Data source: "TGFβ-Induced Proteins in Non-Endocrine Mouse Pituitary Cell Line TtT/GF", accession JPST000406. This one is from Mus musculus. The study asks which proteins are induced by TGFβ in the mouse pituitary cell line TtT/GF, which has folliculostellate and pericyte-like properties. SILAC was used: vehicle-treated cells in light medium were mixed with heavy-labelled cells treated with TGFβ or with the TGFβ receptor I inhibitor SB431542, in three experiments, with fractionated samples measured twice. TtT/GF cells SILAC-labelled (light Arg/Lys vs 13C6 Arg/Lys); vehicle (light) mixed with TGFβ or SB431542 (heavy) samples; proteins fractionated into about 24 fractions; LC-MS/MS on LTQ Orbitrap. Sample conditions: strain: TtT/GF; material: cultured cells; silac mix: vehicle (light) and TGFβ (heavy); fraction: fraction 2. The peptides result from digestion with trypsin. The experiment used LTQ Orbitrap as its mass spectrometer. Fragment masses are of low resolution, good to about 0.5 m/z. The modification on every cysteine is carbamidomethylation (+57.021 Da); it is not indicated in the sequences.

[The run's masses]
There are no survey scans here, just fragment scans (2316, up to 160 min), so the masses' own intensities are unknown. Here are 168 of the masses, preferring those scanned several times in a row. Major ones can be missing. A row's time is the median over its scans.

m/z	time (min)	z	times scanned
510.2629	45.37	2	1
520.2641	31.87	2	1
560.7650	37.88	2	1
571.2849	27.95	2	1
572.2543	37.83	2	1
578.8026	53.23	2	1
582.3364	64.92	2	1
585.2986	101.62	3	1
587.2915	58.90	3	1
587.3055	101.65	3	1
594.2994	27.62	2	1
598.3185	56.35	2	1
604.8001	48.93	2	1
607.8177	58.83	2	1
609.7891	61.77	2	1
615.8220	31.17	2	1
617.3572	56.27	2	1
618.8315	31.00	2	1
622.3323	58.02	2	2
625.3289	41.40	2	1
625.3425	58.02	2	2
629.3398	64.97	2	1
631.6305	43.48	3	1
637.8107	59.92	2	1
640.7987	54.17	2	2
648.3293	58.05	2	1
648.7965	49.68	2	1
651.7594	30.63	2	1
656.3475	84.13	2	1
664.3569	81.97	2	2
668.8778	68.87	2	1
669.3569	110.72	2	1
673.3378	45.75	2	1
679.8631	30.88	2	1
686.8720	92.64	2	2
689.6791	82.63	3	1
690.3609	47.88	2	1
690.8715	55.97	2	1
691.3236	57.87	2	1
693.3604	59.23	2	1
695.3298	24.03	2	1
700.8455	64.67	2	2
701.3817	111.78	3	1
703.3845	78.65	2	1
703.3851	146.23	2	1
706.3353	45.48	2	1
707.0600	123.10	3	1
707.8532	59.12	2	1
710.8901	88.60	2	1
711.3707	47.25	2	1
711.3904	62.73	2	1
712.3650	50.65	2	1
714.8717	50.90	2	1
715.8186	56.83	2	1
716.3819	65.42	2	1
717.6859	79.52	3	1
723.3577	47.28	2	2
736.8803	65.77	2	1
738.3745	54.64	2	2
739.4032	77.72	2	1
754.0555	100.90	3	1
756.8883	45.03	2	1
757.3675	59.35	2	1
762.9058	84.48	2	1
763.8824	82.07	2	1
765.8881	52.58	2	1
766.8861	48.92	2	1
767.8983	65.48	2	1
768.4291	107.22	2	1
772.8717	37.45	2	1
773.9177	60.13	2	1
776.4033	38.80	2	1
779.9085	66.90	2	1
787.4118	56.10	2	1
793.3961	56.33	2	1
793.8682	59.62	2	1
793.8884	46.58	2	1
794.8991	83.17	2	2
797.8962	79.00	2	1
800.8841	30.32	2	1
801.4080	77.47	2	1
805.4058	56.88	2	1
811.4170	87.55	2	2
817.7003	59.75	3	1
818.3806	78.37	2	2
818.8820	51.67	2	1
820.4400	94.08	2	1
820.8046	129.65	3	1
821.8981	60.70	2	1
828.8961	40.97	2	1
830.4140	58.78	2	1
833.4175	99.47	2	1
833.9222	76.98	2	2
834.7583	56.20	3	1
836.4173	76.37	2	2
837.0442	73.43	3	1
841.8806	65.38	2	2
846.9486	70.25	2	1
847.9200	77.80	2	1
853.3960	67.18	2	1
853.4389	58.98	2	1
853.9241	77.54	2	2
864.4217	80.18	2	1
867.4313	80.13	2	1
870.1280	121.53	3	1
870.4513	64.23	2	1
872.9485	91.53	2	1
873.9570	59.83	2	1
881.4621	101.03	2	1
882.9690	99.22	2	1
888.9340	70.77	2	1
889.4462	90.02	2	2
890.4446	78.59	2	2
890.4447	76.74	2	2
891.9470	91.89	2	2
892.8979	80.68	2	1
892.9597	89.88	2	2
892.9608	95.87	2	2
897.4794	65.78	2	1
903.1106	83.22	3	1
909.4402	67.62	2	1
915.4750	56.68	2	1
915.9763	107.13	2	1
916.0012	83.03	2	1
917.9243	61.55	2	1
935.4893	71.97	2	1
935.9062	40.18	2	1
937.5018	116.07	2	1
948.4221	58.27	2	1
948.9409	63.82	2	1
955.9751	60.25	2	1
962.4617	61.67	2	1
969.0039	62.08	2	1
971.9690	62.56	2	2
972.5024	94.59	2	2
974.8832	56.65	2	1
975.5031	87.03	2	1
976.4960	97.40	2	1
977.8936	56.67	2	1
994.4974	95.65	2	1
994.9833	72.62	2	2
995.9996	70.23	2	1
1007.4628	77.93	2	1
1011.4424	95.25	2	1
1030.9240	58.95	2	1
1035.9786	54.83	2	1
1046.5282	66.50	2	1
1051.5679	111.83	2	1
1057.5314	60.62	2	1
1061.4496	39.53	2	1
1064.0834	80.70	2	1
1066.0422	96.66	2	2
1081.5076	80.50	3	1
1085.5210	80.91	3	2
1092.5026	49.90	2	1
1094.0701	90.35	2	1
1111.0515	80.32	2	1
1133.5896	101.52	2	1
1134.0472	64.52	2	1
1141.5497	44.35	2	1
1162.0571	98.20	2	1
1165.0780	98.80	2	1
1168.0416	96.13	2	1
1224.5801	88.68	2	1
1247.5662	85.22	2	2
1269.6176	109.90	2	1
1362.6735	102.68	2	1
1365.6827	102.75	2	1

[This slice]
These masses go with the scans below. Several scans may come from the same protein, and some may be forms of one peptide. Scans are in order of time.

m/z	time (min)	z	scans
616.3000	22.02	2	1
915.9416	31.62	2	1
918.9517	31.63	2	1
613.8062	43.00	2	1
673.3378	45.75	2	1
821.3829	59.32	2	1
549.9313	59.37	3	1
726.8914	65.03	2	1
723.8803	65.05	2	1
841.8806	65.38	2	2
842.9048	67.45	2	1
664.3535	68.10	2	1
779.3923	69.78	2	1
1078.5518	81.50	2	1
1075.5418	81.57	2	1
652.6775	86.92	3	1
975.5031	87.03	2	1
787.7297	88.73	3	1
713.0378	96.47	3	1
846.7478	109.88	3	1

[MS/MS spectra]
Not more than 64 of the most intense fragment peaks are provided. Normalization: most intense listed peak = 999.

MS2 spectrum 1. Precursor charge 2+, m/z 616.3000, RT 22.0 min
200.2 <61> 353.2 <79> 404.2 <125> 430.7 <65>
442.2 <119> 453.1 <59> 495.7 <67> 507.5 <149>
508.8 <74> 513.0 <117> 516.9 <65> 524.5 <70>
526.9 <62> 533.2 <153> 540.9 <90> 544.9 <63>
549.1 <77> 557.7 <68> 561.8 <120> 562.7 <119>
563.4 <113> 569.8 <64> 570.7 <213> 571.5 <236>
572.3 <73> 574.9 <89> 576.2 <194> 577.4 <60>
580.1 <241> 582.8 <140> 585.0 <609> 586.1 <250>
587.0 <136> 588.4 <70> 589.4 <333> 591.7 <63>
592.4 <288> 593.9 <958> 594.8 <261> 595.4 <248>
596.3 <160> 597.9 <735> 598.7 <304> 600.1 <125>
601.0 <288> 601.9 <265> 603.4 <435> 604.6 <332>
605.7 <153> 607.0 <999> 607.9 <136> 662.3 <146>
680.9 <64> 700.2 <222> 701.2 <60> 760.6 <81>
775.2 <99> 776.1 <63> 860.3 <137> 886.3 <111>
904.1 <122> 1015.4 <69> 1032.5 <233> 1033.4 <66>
Matches: {"AQQELEEQTR": "75%", "other": "25%"}
Annotated peaks: b2 200.2; y3 404.2; y8(2+) 516.9; y4 533.2; parent-H2O(2+) 607.0; y5 662.3; y6 775.2; y6 13C 776.1; y8-NH3 1015.4; y8 1032.5; y8 13C 1033.4

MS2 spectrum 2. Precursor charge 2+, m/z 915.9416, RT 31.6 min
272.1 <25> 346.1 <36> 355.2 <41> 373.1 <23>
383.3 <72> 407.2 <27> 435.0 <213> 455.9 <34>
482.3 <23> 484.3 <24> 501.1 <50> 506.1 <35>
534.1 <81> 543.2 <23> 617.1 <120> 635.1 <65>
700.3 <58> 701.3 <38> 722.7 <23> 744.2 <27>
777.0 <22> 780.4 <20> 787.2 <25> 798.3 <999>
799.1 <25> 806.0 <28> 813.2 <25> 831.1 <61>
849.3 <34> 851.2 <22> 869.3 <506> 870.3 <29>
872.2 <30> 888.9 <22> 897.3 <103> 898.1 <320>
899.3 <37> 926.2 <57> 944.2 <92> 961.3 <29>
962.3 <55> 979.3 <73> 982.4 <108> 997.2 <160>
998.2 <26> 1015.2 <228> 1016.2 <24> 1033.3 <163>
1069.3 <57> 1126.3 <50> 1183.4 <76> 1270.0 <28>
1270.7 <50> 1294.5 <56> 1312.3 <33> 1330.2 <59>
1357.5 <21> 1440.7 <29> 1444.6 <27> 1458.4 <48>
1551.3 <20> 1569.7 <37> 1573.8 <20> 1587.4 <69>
Matches: {"EQESSSGGSLAPTVQEPK": "99%"}
Annotated peaks: y3-H2O 355.2; y3 373.1; y4 501.1; b5-H2O 543.2; y15(2+) 722.7; b8-H2O 744.2; y7-H2O 780.4; y16(2+) 787.2; y7 798.3; y7 13C 799.1; b9-H2O 831.1; b9 849.3; y8 869.3; y8 13C 870.3; b10-H2O 944.2; b10 962.3; y9 982.4; b11-H2O 1015.2; b11 1033.3; y10 1069.3; y11 1126.3; y12 1183.4; y13 1270.7; y14 1357.5; y15 1444.6; b15 1458.4; b16-H2O 1569.7; y16 1573.8; b16 1587.4

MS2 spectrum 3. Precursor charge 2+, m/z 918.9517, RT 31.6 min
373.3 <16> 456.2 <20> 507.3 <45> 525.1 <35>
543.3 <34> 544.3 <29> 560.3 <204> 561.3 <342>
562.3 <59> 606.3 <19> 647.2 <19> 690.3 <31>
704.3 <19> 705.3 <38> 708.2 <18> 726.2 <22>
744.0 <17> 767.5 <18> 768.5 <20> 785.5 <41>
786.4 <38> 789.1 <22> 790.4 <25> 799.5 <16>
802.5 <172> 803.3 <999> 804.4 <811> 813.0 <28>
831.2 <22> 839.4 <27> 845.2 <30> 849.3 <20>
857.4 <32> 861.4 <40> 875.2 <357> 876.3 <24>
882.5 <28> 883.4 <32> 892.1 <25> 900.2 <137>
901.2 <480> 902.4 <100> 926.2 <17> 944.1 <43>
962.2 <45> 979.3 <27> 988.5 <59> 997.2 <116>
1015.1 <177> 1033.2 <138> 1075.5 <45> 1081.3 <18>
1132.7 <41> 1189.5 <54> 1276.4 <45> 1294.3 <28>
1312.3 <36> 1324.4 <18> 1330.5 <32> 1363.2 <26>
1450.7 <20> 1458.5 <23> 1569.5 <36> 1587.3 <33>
Compared with scan 2, this peptide measures about 6.02 Da heavier. The peaks in common include that scan's b9, b10, b11 and b15. Moved by the same mass: that scan's y4 to 507.3, y8 to 875.2, y9 to 988.5, y10 to 1075.5, y11 to 1132.7.
Matches: {"EQESSSGGSLAPTVQEPK[Label:13C(6)]": "99%"}
Annotated peaks: b4-H2O 456.2; y4 507.3; b5-H2O 543.3; b5 561.3; b5 13C 562.3; y5 606.3; y6-NH3 690.3; b7 705.3; y16(2+) 790.4; b9-H2O 831.2; b9 849.3; y8-H2O 857.4; y8 875.2; y8 13C 876.3; b10 962.2; y9 988.5; b11-H2O 1015.1; b11 1033.2; y10 1075.5; y11 1132.7; y12 1189.5; y13 1276.4; b14 1330.5; b15 1458.5

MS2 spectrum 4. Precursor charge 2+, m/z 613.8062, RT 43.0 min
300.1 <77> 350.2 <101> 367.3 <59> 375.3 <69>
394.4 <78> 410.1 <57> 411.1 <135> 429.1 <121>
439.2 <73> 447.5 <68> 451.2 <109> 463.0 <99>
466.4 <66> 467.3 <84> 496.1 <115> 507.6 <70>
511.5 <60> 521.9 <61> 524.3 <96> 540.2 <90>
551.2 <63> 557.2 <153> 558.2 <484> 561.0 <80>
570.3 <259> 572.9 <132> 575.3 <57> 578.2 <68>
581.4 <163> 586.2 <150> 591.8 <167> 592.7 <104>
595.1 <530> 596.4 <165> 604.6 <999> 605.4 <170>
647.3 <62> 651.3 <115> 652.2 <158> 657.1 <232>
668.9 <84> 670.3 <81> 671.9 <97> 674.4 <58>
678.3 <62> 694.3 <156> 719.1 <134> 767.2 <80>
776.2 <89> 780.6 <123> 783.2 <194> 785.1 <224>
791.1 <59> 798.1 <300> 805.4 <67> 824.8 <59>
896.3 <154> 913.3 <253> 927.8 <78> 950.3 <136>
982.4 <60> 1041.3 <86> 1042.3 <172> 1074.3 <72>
Matches: {"ALEQQVEEM[Oxidation]K[Label:13C(6)]": "99%"}
Annotated peaks: y2 300.1; y3-H2O 411.1; y3 429.1; y4-H2O 540.2; y4 558.2; b5 570.3; y9(2+) 578.2; parent-H2O(2+) 604.6; b6-H2O 651.3; b6-NH3 652.2; y5 657.1; y6-H2O 767.2; y6 785.1; b7 798.1; y7-NH3 896.3; y7 913.3; y8 1042.3; b9 1074.3

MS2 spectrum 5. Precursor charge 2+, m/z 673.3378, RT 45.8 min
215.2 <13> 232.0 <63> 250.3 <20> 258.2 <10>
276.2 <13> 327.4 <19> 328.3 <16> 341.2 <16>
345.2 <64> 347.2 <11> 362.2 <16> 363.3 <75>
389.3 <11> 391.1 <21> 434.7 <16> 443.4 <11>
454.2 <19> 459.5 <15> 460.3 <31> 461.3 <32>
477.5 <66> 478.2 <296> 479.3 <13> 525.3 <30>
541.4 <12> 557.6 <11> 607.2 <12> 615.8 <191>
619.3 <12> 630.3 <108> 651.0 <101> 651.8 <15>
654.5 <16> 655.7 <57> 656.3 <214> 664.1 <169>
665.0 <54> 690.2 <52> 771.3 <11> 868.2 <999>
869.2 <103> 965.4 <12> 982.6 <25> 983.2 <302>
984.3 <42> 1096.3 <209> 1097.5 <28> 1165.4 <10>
Matches: {"DK[Label:13C(6)]LDPDMALCR[Label:13C(6)]": "99%"}
Annotated peaks: b2-H2O 232.0; b2 250.3; b3-H2O 345.2; b3 363.3; b4-H2O 460.3; b4-NH3 461.3; b4 478.2; b4 13C 479.3; y4 525.3; y10(2+) 615.8; y5 656.3; parent-H2O(2+) 664.1; b6 690.2; y7 868.2; y7 13C 869.2; y8 983.2; y8 13C 984.3; y9 1096.3; y9 13C 1097.5

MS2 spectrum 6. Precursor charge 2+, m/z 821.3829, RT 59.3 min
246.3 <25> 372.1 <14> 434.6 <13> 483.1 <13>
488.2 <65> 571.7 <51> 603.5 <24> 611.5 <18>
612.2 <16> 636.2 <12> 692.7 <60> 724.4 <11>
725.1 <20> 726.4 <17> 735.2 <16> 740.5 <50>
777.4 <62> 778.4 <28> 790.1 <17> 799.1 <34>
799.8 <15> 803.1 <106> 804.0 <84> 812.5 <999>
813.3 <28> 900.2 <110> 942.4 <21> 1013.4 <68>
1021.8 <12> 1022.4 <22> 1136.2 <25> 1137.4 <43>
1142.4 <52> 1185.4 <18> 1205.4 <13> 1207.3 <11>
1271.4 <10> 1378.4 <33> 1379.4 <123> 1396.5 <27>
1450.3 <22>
Matches: {"QELEEICHDLEAR": "99%"}
Annotated peaks: y2 246.3; b4-NH3 483.1; y4 488.2; y9(2+) 571.7; y5 603.5; b5-NH3 612.2; y11(2+) 692.7; y6 740.5; parent-H2O(2+) 812.5; y7 900.2; y8 1013.4; b8-NH3 1022.4; b9-NH3 1137.4; y9 1142.4; b11-H2O 1378.4; b11-NH3 1379.4; b11 1396.5

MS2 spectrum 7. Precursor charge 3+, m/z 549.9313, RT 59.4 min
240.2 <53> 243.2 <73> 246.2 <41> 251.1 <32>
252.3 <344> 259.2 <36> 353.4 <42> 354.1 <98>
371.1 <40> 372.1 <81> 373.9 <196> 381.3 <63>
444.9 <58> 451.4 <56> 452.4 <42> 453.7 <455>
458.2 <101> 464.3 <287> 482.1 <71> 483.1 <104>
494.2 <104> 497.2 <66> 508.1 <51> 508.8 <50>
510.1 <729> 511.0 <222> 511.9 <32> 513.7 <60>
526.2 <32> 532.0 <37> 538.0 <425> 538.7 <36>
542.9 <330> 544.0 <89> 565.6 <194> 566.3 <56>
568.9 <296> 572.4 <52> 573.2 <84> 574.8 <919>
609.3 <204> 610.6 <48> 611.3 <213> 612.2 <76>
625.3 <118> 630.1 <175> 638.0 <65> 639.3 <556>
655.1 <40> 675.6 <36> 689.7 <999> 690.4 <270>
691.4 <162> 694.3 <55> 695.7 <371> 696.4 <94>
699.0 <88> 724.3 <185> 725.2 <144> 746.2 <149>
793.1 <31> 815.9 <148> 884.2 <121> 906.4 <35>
Relative to scan 6, the neutral mass is about 6.02 Da heavier. Moved by the same mass: scan 6's y2 to 252.3, y4 to 494.2, y5 to 609.3, y6 to 746.2, y7 to 906.4.
Matches: {"QELEEICHDLEAR[Label:13C(6)]": "99%"}
Annotated peaks: y2 252.3; b3-NH3 354.1; b3 371.1; b6(2+) 372.1; y6(2+) 373.9; y3 381.3; y7(2+) 453.7; y11(3+) 464.3; b4-H2O 482.1; b4-NH3 483.1; y4 494.2; y8(2+) 510.1; b9-H2O(2+) 568.9; y9(2+) 574.8; y5 609.3; b5-H2O 611.3; b10-H2O(2+) 625.3; y10(2+) 639.3; y11(2+) 695.7; b11(2+) 699.0; b6-H2O 724.3; y6 746.2; y7 906.4

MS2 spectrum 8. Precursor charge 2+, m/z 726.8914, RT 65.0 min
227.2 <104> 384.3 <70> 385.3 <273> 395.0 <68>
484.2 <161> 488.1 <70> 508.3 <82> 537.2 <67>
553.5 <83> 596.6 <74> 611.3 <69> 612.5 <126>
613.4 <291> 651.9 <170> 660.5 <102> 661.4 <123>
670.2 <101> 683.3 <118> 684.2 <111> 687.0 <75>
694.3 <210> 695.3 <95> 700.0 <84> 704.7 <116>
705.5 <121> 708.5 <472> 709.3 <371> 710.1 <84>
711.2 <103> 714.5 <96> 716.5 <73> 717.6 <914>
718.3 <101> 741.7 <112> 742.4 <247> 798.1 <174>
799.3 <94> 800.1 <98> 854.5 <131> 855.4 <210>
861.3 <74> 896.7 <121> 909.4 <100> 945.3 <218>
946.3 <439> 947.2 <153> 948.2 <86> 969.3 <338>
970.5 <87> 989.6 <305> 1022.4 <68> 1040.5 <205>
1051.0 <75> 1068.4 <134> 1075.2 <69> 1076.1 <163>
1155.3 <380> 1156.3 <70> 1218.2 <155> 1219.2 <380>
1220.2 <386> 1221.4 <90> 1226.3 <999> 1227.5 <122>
Matches: {"LLADANLEEVTMK[Label:13C(6)]": "99%"}
Annotated peaks: b2 227.2; y3 385.3; b4-H2O 395.0; b5 or y4 484.2; y5 613.4; y12(2+) 670.2; b7-NH3 694.3; b7-NH3 13C 695.3; b7 711.2; parent-H2O(2+) 717.6; y6 742.4; y7 855.4; y8 or b9 969.3; y9-H2O 1022.4; y9 1040.5; b10 1068.4; y10 1155.3; y10 13C 1156.3; y11 1226.3

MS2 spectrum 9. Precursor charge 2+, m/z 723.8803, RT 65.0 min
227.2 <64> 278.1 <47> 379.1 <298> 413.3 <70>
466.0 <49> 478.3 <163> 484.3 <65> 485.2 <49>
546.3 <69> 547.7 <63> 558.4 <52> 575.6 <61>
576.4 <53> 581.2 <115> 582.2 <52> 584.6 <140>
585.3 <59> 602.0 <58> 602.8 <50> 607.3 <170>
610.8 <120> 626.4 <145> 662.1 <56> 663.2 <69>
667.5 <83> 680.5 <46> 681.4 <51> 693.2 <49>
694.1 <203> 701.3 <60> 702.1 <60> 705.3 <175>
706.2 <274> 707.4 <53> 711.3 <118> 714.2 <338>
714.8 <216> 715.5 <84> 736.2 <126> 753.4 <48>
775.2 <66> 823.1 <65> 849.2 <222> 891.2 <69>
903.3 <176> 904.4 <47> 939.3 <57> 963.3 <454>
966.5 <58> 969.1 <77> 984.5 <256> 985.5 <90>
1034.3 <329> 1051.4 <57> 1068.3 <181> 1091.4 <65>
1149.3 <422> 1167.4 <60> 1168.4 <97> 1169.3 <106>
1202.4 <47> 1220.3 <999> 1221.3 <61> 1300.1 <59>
Relative to scan 8, this peptide measures about 6.02 Da lighter. Shared peaks include scan 8's b7 and b10. Shifted by that mass: scan 8's y3 to 379.1, y5 to 607.3, y6 to 736.2, y7 to 849.2, y9 to 1034.3.
Matches: {"LLADANLEEVTMK": "99%"}
Annotated peaks: y2 278.1; y3 379.1; b4 413.3; b5-H2O 466.0; y4 478.3; b5 484.3; b6-NH3 581.2; b6-NH3 13C 582.2; y5 607.3; y11(2+) 610.8; y12(2+) 667.5; b7-H2O 693.2; b7-NH3 694.1; b7 711.3; parent-H2O(2+) 714.8; y6 736.2; b8-NH3 823.1; y7 849.2; y8 963.3; b9 969.1; y9 1034.3; b10-NH3 1051.4; b10 1068.3; y10 1149.3; b11 1169.3; y11-H2O 1202.4; y11 1220.3; y11 13C 1221.3

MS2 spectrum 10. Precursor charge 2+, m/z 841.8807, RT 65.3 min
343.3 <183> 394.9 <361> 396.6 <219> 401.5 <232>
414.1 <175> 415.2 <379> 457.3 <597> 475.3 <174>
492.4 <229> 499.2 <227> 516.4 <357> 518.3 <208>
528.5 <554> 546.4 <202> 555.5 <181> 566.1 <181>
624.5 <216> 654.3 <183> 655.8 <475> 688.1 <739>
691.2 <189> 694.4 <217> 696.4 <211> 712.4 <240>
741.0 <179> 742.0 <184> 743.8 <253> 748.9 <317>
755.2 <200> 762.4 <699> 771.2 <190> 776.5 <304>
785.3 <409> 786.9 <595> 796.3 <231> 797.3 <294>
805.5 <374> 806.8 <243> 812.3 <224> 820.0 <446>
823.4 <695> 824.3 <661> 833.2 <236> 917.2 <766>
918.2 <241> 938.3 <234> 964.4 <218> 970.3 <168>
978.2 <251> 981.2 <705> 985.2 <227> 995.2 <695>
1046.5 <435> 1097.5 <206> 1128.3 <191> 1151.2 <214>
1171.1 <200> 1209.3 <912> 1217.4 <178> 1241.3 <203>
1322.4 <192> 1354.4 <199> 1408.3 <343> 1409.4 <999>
Matches: {"LCSLYENDCIFDK[Label:13C(6)]": "99%"}
Annotated peaks: y3 415.2; y5 688.1; y12(2+) 785.3; y7 917.2; y7 13C 918.2; b8-NH3 978.2; b8 995.2; y8 1046.5; y9 1209.3; y10 1322.4; y11 1409.4

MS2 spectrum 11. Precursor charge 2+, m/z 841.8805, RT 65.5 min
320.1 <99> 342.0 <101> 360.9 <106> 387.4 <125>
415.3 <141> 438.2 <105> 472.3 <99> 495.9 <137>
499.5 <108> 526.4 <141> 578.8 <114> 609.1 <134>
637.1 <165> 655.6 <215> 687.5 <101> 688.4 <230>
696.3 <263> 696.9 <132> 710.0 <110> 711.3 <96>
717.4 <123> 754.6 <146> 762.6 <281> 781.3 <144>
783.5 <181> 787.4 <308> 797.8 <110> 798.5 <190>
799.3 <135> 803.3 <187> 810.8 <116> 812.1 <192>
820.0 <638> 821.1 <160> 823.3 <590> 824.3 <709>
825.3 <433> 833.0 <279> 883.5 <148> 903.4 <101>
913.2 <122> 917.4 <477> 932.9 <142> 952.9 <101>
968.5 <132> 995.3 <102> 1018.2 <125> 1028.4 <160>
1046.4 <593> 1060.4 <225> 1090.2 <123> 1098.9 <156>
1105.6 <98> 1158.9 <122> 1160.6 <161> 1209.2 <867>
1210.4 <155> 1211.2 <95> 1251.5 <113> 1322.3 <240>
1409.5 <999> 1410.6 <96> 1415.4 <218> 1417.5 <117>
Same precursor as scan 10 and at about the same time. The peaks in common include that scan's b8, y3, y5, y7, y8, y9 and y11.
Matches: {"LCSLYENDCIFDK[Label:13C(6)]": "99%"}
Annotated peaks: b3 360.9; y3 415.3; a5 609.1; b5 637.1; y5 688.4; y6 803.3; parent-H2O(2+) 833.0; y7 917.4; b8 995.3; y8 1046.4; y9 1209.2; y9 13C 1210.4; y11 1409.5; y11 13C 1410.6; b11 1415.4

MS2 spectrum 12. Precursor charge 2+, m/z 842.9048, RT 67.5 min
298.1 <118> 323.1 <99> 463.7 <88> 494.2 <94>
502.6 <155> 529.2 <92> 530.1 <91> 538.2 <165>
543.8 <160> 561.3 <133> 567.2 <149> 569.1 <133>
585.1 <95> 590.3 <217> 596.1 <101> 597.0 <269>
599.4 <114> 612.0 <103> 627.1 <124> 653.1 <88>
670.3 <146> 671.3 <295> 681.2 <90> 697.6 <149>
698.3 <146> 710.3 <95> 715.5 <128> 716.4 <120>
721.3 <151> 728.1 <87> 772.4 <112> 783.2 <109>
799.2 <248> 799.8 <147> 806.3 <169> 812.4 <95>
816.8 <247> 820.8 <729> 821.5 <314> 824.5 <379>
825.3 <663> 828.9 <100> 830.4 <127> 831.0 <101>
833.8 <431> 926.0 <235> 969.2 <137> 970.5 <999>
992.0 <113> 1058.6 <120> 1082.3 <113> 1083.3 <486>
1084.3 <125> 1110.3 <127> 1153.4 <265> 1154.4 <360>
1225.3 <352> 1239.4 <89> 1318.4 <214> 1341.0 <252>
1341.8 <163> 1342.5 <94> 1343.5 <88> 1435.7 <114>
Matches: {"CGNQAAIMELDDTLK[Label:13C(6)]": "99%"}
Annotated peaks: b6-NH3 585.1; y5 597.0; y6 710.3; parent-H2O(2+) 833.8; y8 970.5; y9 1083.3; y9 13C 1084.3; y10 1154.4; y11 1225.3; b12 1318.4

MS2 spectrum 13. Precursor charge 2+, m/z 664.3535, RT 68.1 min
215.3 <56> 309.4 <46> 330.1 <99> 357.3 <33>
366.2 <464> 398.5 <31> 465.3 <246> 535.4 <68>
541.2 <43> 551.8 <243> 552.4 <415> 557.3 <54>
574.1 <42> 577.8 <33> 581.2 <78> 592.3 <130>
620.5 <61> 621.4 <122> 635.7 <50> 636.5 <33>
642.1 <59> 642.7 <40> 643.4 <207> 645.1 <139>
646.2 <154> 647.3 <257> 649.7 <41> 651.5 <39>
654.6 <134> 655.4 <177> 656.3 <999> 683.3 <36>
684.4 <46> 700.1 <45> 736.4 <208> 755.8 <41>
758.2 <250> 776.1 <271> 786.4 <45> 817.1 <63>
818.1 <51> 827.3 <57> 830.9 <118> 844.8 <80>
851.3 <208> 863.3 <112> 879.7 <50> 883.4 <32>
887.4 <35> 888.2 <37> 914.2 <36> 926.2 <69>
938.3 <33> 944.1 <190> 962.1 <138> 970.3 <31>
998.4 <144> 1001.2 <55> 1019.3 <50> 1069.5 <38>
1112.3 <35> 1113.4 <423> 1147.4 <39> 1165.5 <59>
Matches: {"TLDFDALSVGQR[Label:13C(6)]": "99%"}
Annotated peaks: b3 330.1; y3 366.2; y4 465.3; y5 552.4; y10(2+) 557.3; b5-H2O 574.1; b5 592.3; b6-H2O 645.1; y6-H2O 647.3; parent-H2O(2+) 655.4; parent-NH3(2+) 656.3; y7 736.4; b7-H2O 758.2; b7 776.1; y8 851.3; b8 863.3; y9 998.4; b10 1019.3; y10 1113.4; b11 1147.4

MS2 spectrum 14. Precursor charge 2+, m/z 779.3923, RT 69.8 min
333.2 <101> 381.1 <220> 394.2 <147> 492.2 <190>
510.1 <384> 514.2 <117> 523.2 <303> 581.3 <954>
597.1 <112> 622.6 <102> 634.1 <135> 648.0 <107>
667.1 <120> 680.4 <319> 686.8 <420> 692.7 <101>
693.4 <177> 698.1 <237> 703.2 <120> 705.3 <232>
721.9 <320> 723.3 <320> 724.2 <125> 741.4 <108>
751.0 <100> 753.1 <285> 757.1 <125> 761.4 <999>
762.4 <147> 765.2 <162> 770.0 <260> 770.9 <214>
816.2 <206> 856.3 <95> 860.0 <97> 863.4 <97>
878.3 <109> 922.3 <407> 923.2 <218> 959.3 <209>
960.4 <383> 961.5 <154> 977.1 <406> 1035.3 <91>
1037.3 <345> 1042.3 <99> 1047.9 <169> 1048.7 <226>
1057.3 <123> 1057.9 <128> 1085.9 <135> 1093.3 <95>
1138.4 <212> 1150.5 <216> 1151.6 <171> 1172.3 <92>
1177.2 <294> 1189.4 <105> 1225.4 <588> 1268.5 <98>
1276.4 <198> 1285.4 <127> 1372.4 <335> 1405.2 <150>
Matches: {"GQFSTDELVAEVEK[Label:13C(6)]": "99%"}
Annotated peaks: y3 381.1; y4-H2O 492.2; y4 510.1; y5 581.3; y6 680.4; y12(2+) 686.8; y13(2+) 751.0; b7 765.2; parent-H2O(2+) 770.0; b8 878.3; y8 922.3; y8 13C 923.2; b9-H2O 959.3; b9 977.1; y9 1037.3; y10 1138.4; b11 1177.2; y11 1225.4; b12 1276.4; y12 1372.4

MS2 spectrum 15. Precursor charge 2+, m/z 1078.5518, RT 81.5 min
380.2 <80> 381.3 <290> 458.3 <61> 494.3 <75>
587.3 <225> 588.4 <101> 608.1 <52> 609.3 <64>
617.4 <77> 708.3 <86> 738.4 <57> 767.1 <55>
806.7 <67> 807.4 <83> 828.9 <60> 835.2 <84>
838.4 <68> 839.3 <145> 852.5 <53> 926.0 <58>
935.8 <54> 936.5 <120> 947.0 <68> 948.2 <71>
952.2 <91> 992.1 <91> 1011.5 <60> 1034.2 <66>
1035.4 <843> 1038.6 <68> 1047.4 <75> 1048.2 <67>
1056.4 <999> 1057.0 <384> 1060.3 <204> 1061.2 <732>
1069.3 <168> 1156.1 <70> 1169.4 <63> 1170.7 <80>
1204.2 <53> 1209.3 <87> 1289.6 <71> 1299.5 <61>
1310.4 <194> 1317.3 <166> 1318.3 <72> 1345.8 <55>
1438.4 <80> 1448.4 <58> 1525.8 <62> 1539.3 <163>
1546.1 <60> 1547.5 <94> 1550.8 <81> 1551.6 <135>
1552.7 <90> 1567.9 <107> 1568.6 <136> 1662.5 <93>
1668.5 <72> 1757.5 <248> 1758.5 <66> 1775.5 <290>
Matches: {"LFLNETQTQEITEDIPMK[Label:13C(6)]": "99%"}
Annotated peaks: y4 494.3; y14(2+) 835.2; y7 839.3; b8 947.0; y16(2+) 948.2; y8 952.2; parent-H2O(2+) 1069.3; b10 1204.2; y10 1209.3; b11-H2O 1299.5; y11 1310.4; b11 1317.3; b11 13C 1318.3; y12 1438.4; y13 1539.3; b13 1547.5; b14 1662.5; y14 1668.5; b15-H2O 1757.5; b15 1775.5

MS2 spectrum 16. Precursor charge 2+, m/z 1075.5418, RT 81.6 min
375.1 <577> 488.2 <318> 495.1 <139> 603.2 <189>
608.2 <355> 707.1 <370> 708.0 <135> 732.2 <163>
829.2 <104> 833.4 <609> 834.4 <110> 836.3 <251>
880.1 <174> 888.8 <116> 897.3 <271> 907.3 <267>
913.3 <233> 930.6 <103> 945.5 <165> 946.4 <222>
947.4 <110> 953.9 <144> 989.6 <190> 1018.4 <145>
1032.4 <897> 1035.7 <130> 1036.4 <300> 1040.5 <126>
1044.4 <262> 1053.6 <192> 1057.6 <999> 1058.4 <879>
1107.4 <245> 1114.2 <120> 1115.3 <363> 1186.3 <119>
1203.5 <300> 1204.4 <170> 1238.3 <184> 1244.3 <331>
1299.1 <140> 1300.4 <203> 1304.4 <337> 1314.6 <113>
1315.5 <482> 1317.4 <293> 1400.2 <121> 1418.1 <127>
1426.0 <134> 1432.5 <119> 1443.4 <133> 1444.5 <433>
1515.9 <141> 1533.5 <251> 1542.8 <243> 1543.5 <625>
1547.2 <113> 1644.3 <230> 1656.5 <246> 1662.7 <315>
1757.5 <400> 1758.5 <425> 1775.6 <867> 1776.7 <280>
Compared with scan 15, the neutral mass is about 6.02 Da lighter. The peaks in common include scan 15's b8. Shifted by that mass: scan 15's y7 to 833.4, y8 to 946.4, y10 to 1203.5, y11 to 1304.4, y12 to 1432.5.
Matches: {"LFLNETQTQEITEDIPMK": "99%"}
Annotated peaks: y3 375.1; y4 or b4 488.2; y5 603.2; y6 732.2; b7-NH3 829.2; y7 833.4; y7 13C 834.4; y15(2+) 888.8; y16(2+) 945.5; y8 946.4; b8 947.4; y10 1203.5; y10 13C 1204.4; y11 1304.4; y12 1432.5; y13 1533.5; y14 1662.7

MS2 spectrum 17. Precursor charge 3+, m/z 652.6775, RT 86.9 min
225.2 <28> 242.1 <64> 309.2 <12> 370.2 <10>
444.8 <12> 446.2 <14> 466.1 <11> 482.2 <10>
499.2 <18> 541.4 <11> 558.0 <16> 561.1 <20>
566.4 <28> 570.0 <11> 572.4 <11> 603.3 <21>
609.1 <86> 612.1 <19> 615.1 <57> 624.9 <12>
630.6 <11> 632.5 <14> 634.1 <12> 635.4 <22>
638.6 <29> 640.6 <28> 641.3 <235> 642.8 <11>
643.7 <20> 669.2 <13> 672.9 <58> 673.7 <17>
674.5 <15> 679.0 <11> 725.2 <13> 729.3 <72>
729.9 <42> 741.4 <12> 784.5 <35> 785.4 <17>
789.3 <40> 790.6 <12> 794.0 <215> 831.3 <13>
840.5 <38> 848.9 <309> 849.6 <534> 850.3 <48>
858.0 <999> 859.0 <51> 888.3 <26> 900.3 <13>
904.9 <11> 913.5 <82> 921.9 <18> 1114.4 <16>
Matches: {"LQQELDDLLVDLDHQR[Label:13C(6)]": "99%"}
Annotated peaks: b2-NH3 225.2; b2 242.1; y15-H2O(3+) 609.1; y11(2+) 672.9; y12(2+) 729.3; y6 789.3; y13(2+) 794.0; y14-H2O(2+) 848.9; y14(2+) 858.0

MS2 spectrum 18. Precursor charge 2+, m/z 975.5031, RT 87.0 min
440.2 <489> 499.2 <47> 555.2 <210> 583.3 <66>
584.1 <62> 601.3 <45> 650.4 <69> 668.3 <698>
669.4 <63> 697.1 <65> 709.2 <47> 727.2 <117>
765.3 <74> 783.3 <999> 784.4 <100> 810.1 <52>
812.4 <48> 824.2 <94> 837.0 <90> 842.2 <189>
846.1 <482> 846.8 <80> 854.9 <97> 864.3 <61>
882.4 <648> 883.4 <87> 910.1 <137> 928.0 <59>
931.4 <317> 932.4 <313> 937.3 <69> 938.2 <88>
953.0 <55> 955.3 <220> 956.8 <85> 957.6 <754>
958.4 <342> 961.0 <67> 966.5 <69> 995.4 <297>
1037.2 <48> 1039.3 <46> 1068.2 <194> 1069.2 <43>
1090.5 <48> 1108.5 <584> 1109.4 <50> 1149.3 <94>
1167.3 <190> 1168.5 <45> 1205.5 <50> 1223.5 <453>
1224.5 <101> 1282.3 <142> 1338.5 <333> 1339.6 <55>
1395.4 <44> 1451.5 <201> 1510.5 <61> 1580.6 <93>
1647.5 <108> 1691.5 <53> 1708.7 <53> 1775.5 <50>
Matches: {"LQQELDDLLVDLDHQR": "99%"}
Annotated peaks: y3 440.2; b4 499.2; y4 555.2; y5-H2O 650.4; y5 668.3; y5 13C 669.4; b6-H2O 709.2; b6 727.2; y6-H2O 765.3; y6 783.3; y6 13C 784.4; b7-H2O 824.2; b7 842.2; y14(2+) 854.9; y7-H2O 864.3; y7 882.4; y7 13C 883.4; b8-H2O 937.3; b8-NH3 938.2; b8 955.3; parent-H2O(2+) 966.5; y8 995.4; b9 1068.2; b9 13C 1069.2; y9-H2O 1090.5; y9 1108.5; y9 13C 1109.4; b10-H2O 1149.3; b10 1167.3; b10 13C 1168.5; y10-H2O 1205.5; y10 1223.5; y10 13C 1224.5; b11 1282.3; y11 1338.5; y11 13C 1339.6; y12 1451.5; b13 1510.5; y13 1580.6; b14 1647.5; y14-NH3 1691.5; y14 1708.7

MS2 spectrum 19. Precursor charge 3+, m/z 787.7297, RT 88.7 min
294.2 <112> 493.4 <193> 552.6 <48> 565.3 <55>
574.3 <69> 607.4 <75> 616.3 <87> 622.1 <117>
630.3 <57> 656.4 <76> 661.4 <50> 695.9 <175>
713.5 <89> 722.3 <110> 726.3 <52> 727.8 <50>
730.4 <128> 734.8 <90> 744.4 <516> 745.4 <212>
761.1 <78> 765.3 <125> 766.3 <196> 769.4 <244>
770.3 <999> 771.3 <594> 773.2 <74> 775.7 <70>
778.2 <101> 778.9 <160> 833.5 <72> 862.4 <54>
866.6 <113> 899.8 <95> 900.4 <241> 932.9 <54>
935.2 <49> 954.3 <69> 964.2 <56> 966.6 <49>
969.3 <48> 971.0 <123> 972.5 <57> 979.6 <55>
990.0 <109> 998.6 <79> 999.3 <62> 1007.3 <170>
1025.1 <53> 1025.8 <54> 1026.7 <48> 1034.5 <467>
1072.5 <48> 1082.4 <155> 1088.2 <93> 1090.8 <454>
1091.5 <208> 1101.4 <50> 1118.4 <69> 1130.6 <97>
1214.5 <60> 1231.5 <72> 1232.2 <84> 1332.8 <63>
Matches: {"SVNESLNNLFITEEDYQALR[Label:13C(6)]": "99%"}
Annotated peaks: y2 294.2; y4 493.4; b11-H2O(2+) 607.4; b11(2+) 616.3; y10(2+) 622.1; b6 630.3; y5 656.4; y11(2+) 695.9; b13-H2O(2+) 722.3; b7-H2O 726.3; b7 744.4; b7 13C 745.4; y6 771.3; y14(2+) 866.6; y7 900.4; y16(2+) 966.6; b17-H2O(2+) 990.0; b18(2+) 1034.5; y18(2+) 1088.2; b19(2+) 1090.8; b10 1118.4; y9 1130.6; b11 1231.5; b12 1332.8

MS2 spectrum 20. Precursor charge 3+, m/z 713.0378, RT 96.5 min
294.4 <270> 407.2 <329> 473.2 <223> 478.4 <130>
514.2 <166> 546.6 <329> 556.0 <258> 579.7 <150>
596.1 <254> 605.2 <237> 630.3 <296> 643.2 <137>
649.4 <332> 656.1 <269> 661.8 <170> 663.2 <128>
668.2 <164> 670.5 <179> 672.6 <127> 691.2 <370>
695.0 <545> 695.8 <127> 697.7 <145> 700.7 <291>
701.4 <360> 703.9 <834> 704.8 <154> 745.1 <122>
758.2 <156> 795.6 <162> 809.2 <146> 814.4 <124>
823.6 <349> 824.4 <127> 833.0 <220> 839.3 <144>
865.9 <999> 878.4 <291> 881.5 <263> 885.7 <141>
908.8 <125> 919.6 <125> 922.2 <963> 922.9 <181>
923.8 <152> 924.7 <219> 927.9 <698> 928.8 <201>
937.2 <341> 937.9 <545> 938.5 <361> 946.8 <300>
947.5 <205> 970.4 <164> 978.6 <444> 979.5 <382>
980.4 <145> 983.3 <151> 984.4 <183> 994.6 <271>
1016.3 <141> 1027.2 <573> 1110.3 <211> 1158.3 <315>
Matches: {"MLLDPMGGIVMTNDGNAILR[Label:13C(6)]": "99%"}
Annotated peaks: y3 407.2; b4 473.2; y4 478.4; b10(2+) 514.2; y10(2+) 556.0; b11(2+) 579.7; y11(2+) 605.2; b12(2+) 630.3; y6 649.4; y12(2+) 661.8; b6 701.4; b14(2+) 745.1; b7 758.2; y16(2+) 833.0; b17(2+) 865.9; y8 878.4; b18(2+) 922.2; y18(2+) 946.8; b11 1158.3

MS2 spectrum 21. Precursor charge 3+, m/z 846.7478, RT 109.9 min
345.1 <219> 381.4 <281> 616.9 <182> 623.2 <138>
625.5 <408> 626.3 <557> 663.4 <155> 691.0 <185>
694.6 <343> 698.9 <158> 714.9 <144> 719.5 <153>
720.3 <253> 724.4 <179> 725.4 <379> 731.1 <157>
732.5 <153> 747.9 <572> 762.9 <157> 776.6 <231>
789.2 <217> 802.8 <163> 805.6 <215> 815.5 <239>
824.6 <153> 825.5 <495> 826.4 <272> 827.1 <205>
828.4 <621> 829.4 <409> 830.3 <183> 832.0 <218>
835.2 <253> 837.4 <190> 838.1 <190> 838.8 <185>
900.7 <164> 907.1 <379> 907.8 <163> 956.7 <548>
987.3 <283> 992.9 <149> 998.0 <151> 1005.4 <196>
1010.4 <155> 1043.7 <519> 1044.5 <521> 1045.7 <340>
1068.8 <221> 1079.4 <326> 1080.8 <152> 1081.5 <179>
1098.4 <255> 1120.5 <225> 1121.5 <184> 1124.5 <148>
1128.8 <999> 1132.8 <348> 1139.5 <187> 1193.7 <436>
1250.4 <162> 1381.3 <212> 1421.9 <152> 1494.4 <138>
Matches: {"ILQSSSEVGYDAMLGDFVNMVEK[Label:13C(6)]": "90%"}
Annotated peaks: y3 381.4; b12-H2O(2+) 616.9; b12(2+) 625.5; y5 626.3; y6 725.4; b14(2+) 747.9; b15(2+) 776.6; b17(2+) 907.1; b18(2+) 956.7; y8 987.3; y9 1044.5; b20(2+) 1079.4; b21(2+) 1128.8; y10-H2O 1139.5; b22(2+) 1193.7; b12 1250.4

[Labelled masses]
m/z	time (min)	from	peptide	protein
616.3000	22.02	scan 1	AQQELEEQTR (uncertain)	Msn, if the peptide is right
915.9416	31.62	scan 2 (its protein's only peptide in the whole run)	EQESSSGGSLAPTVQEPK	Tmx3 (rests on one peptide)
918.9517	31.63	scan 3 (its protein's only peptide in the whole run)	EQESSSGGSLAPTVQEPK[Label:13C(6)]	Tmx3 (rests on one peptide)
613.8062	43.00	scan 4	ALEQQVEEM[Oxidation]K[Label:13C(6)]	Myh9
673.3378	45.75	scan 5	DK[Label:13C(6)]LDPDMALCR[Label:13C(6)]	Plod2
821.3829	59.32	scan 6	QELEEICHDLEAR	Myh9
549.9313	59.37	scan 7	QELEEICHDLEAR[Label:13C(6)]	Myh9
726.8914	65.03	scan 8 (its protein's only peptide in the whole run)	LLADANLEEVTMK[Label:13C(6)]	Dek (rests on one peptide)
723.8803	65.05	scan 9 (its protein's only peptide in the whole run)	LLADANLEEVTMK	Dek (rests on one peptide)
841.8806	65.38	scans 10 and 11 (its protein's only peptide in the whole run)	LCSLYENDCIFDK[Label:13C(6)]	Ppp2r2a (or a close relative) (rests on one peptide)
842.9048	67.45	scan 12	CGNQAAIMELDDTLK[Label:13C(6)]	Ppp2ca (or a close relative)
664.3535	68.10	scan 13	TLDFDALSVGQR[Label:13C(6)]	Dpysl3
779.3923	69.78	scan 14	GQFSTDELVAEVEK[Label:13C(6)]	Cltc
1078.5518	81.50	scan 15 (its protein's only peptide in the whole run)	LFLNETQTQEITEDIPMK[Label:13C(6)]	Iars1 (rests on one peptide)
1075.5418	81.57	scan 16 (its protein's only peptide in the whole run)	LFLNETQTQEITEDIPMK	Iars1 (rests on one peptide)
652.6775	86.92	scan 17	LQQELDDLLVDLDHQR[Label:13C(6)]	Myh9
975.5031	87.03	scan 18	LQQELDDLLVDLDHQR	Myh9
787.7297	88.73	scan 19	SVNESLNNLFITEEDYQALR[Label:13C(6)]	Cltc
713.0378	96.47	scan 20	MLLDPMGGIVMTNDGNAILR[Label:13C(6)]	Cct3
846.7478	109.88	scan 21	ILQSSSEVGYDAMLGDFVNMVEK[Label:13C(6)]	Hspd1

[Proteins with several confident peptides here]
- Scans 4, 6, 7, 17 and 18: 3 peptides of Myosin-9 (Myh9, Q8VDD5). These scans cover residues 911-923, 1418-1433 and 1529-1538 of its 1960 residues.
- Scans 14 and 19: 2 peptides of Clathrin heavy chain 1 (Cltc, Q68FD5). These scans cover residues 838-851 and 1462-1481 of its 1675 residues.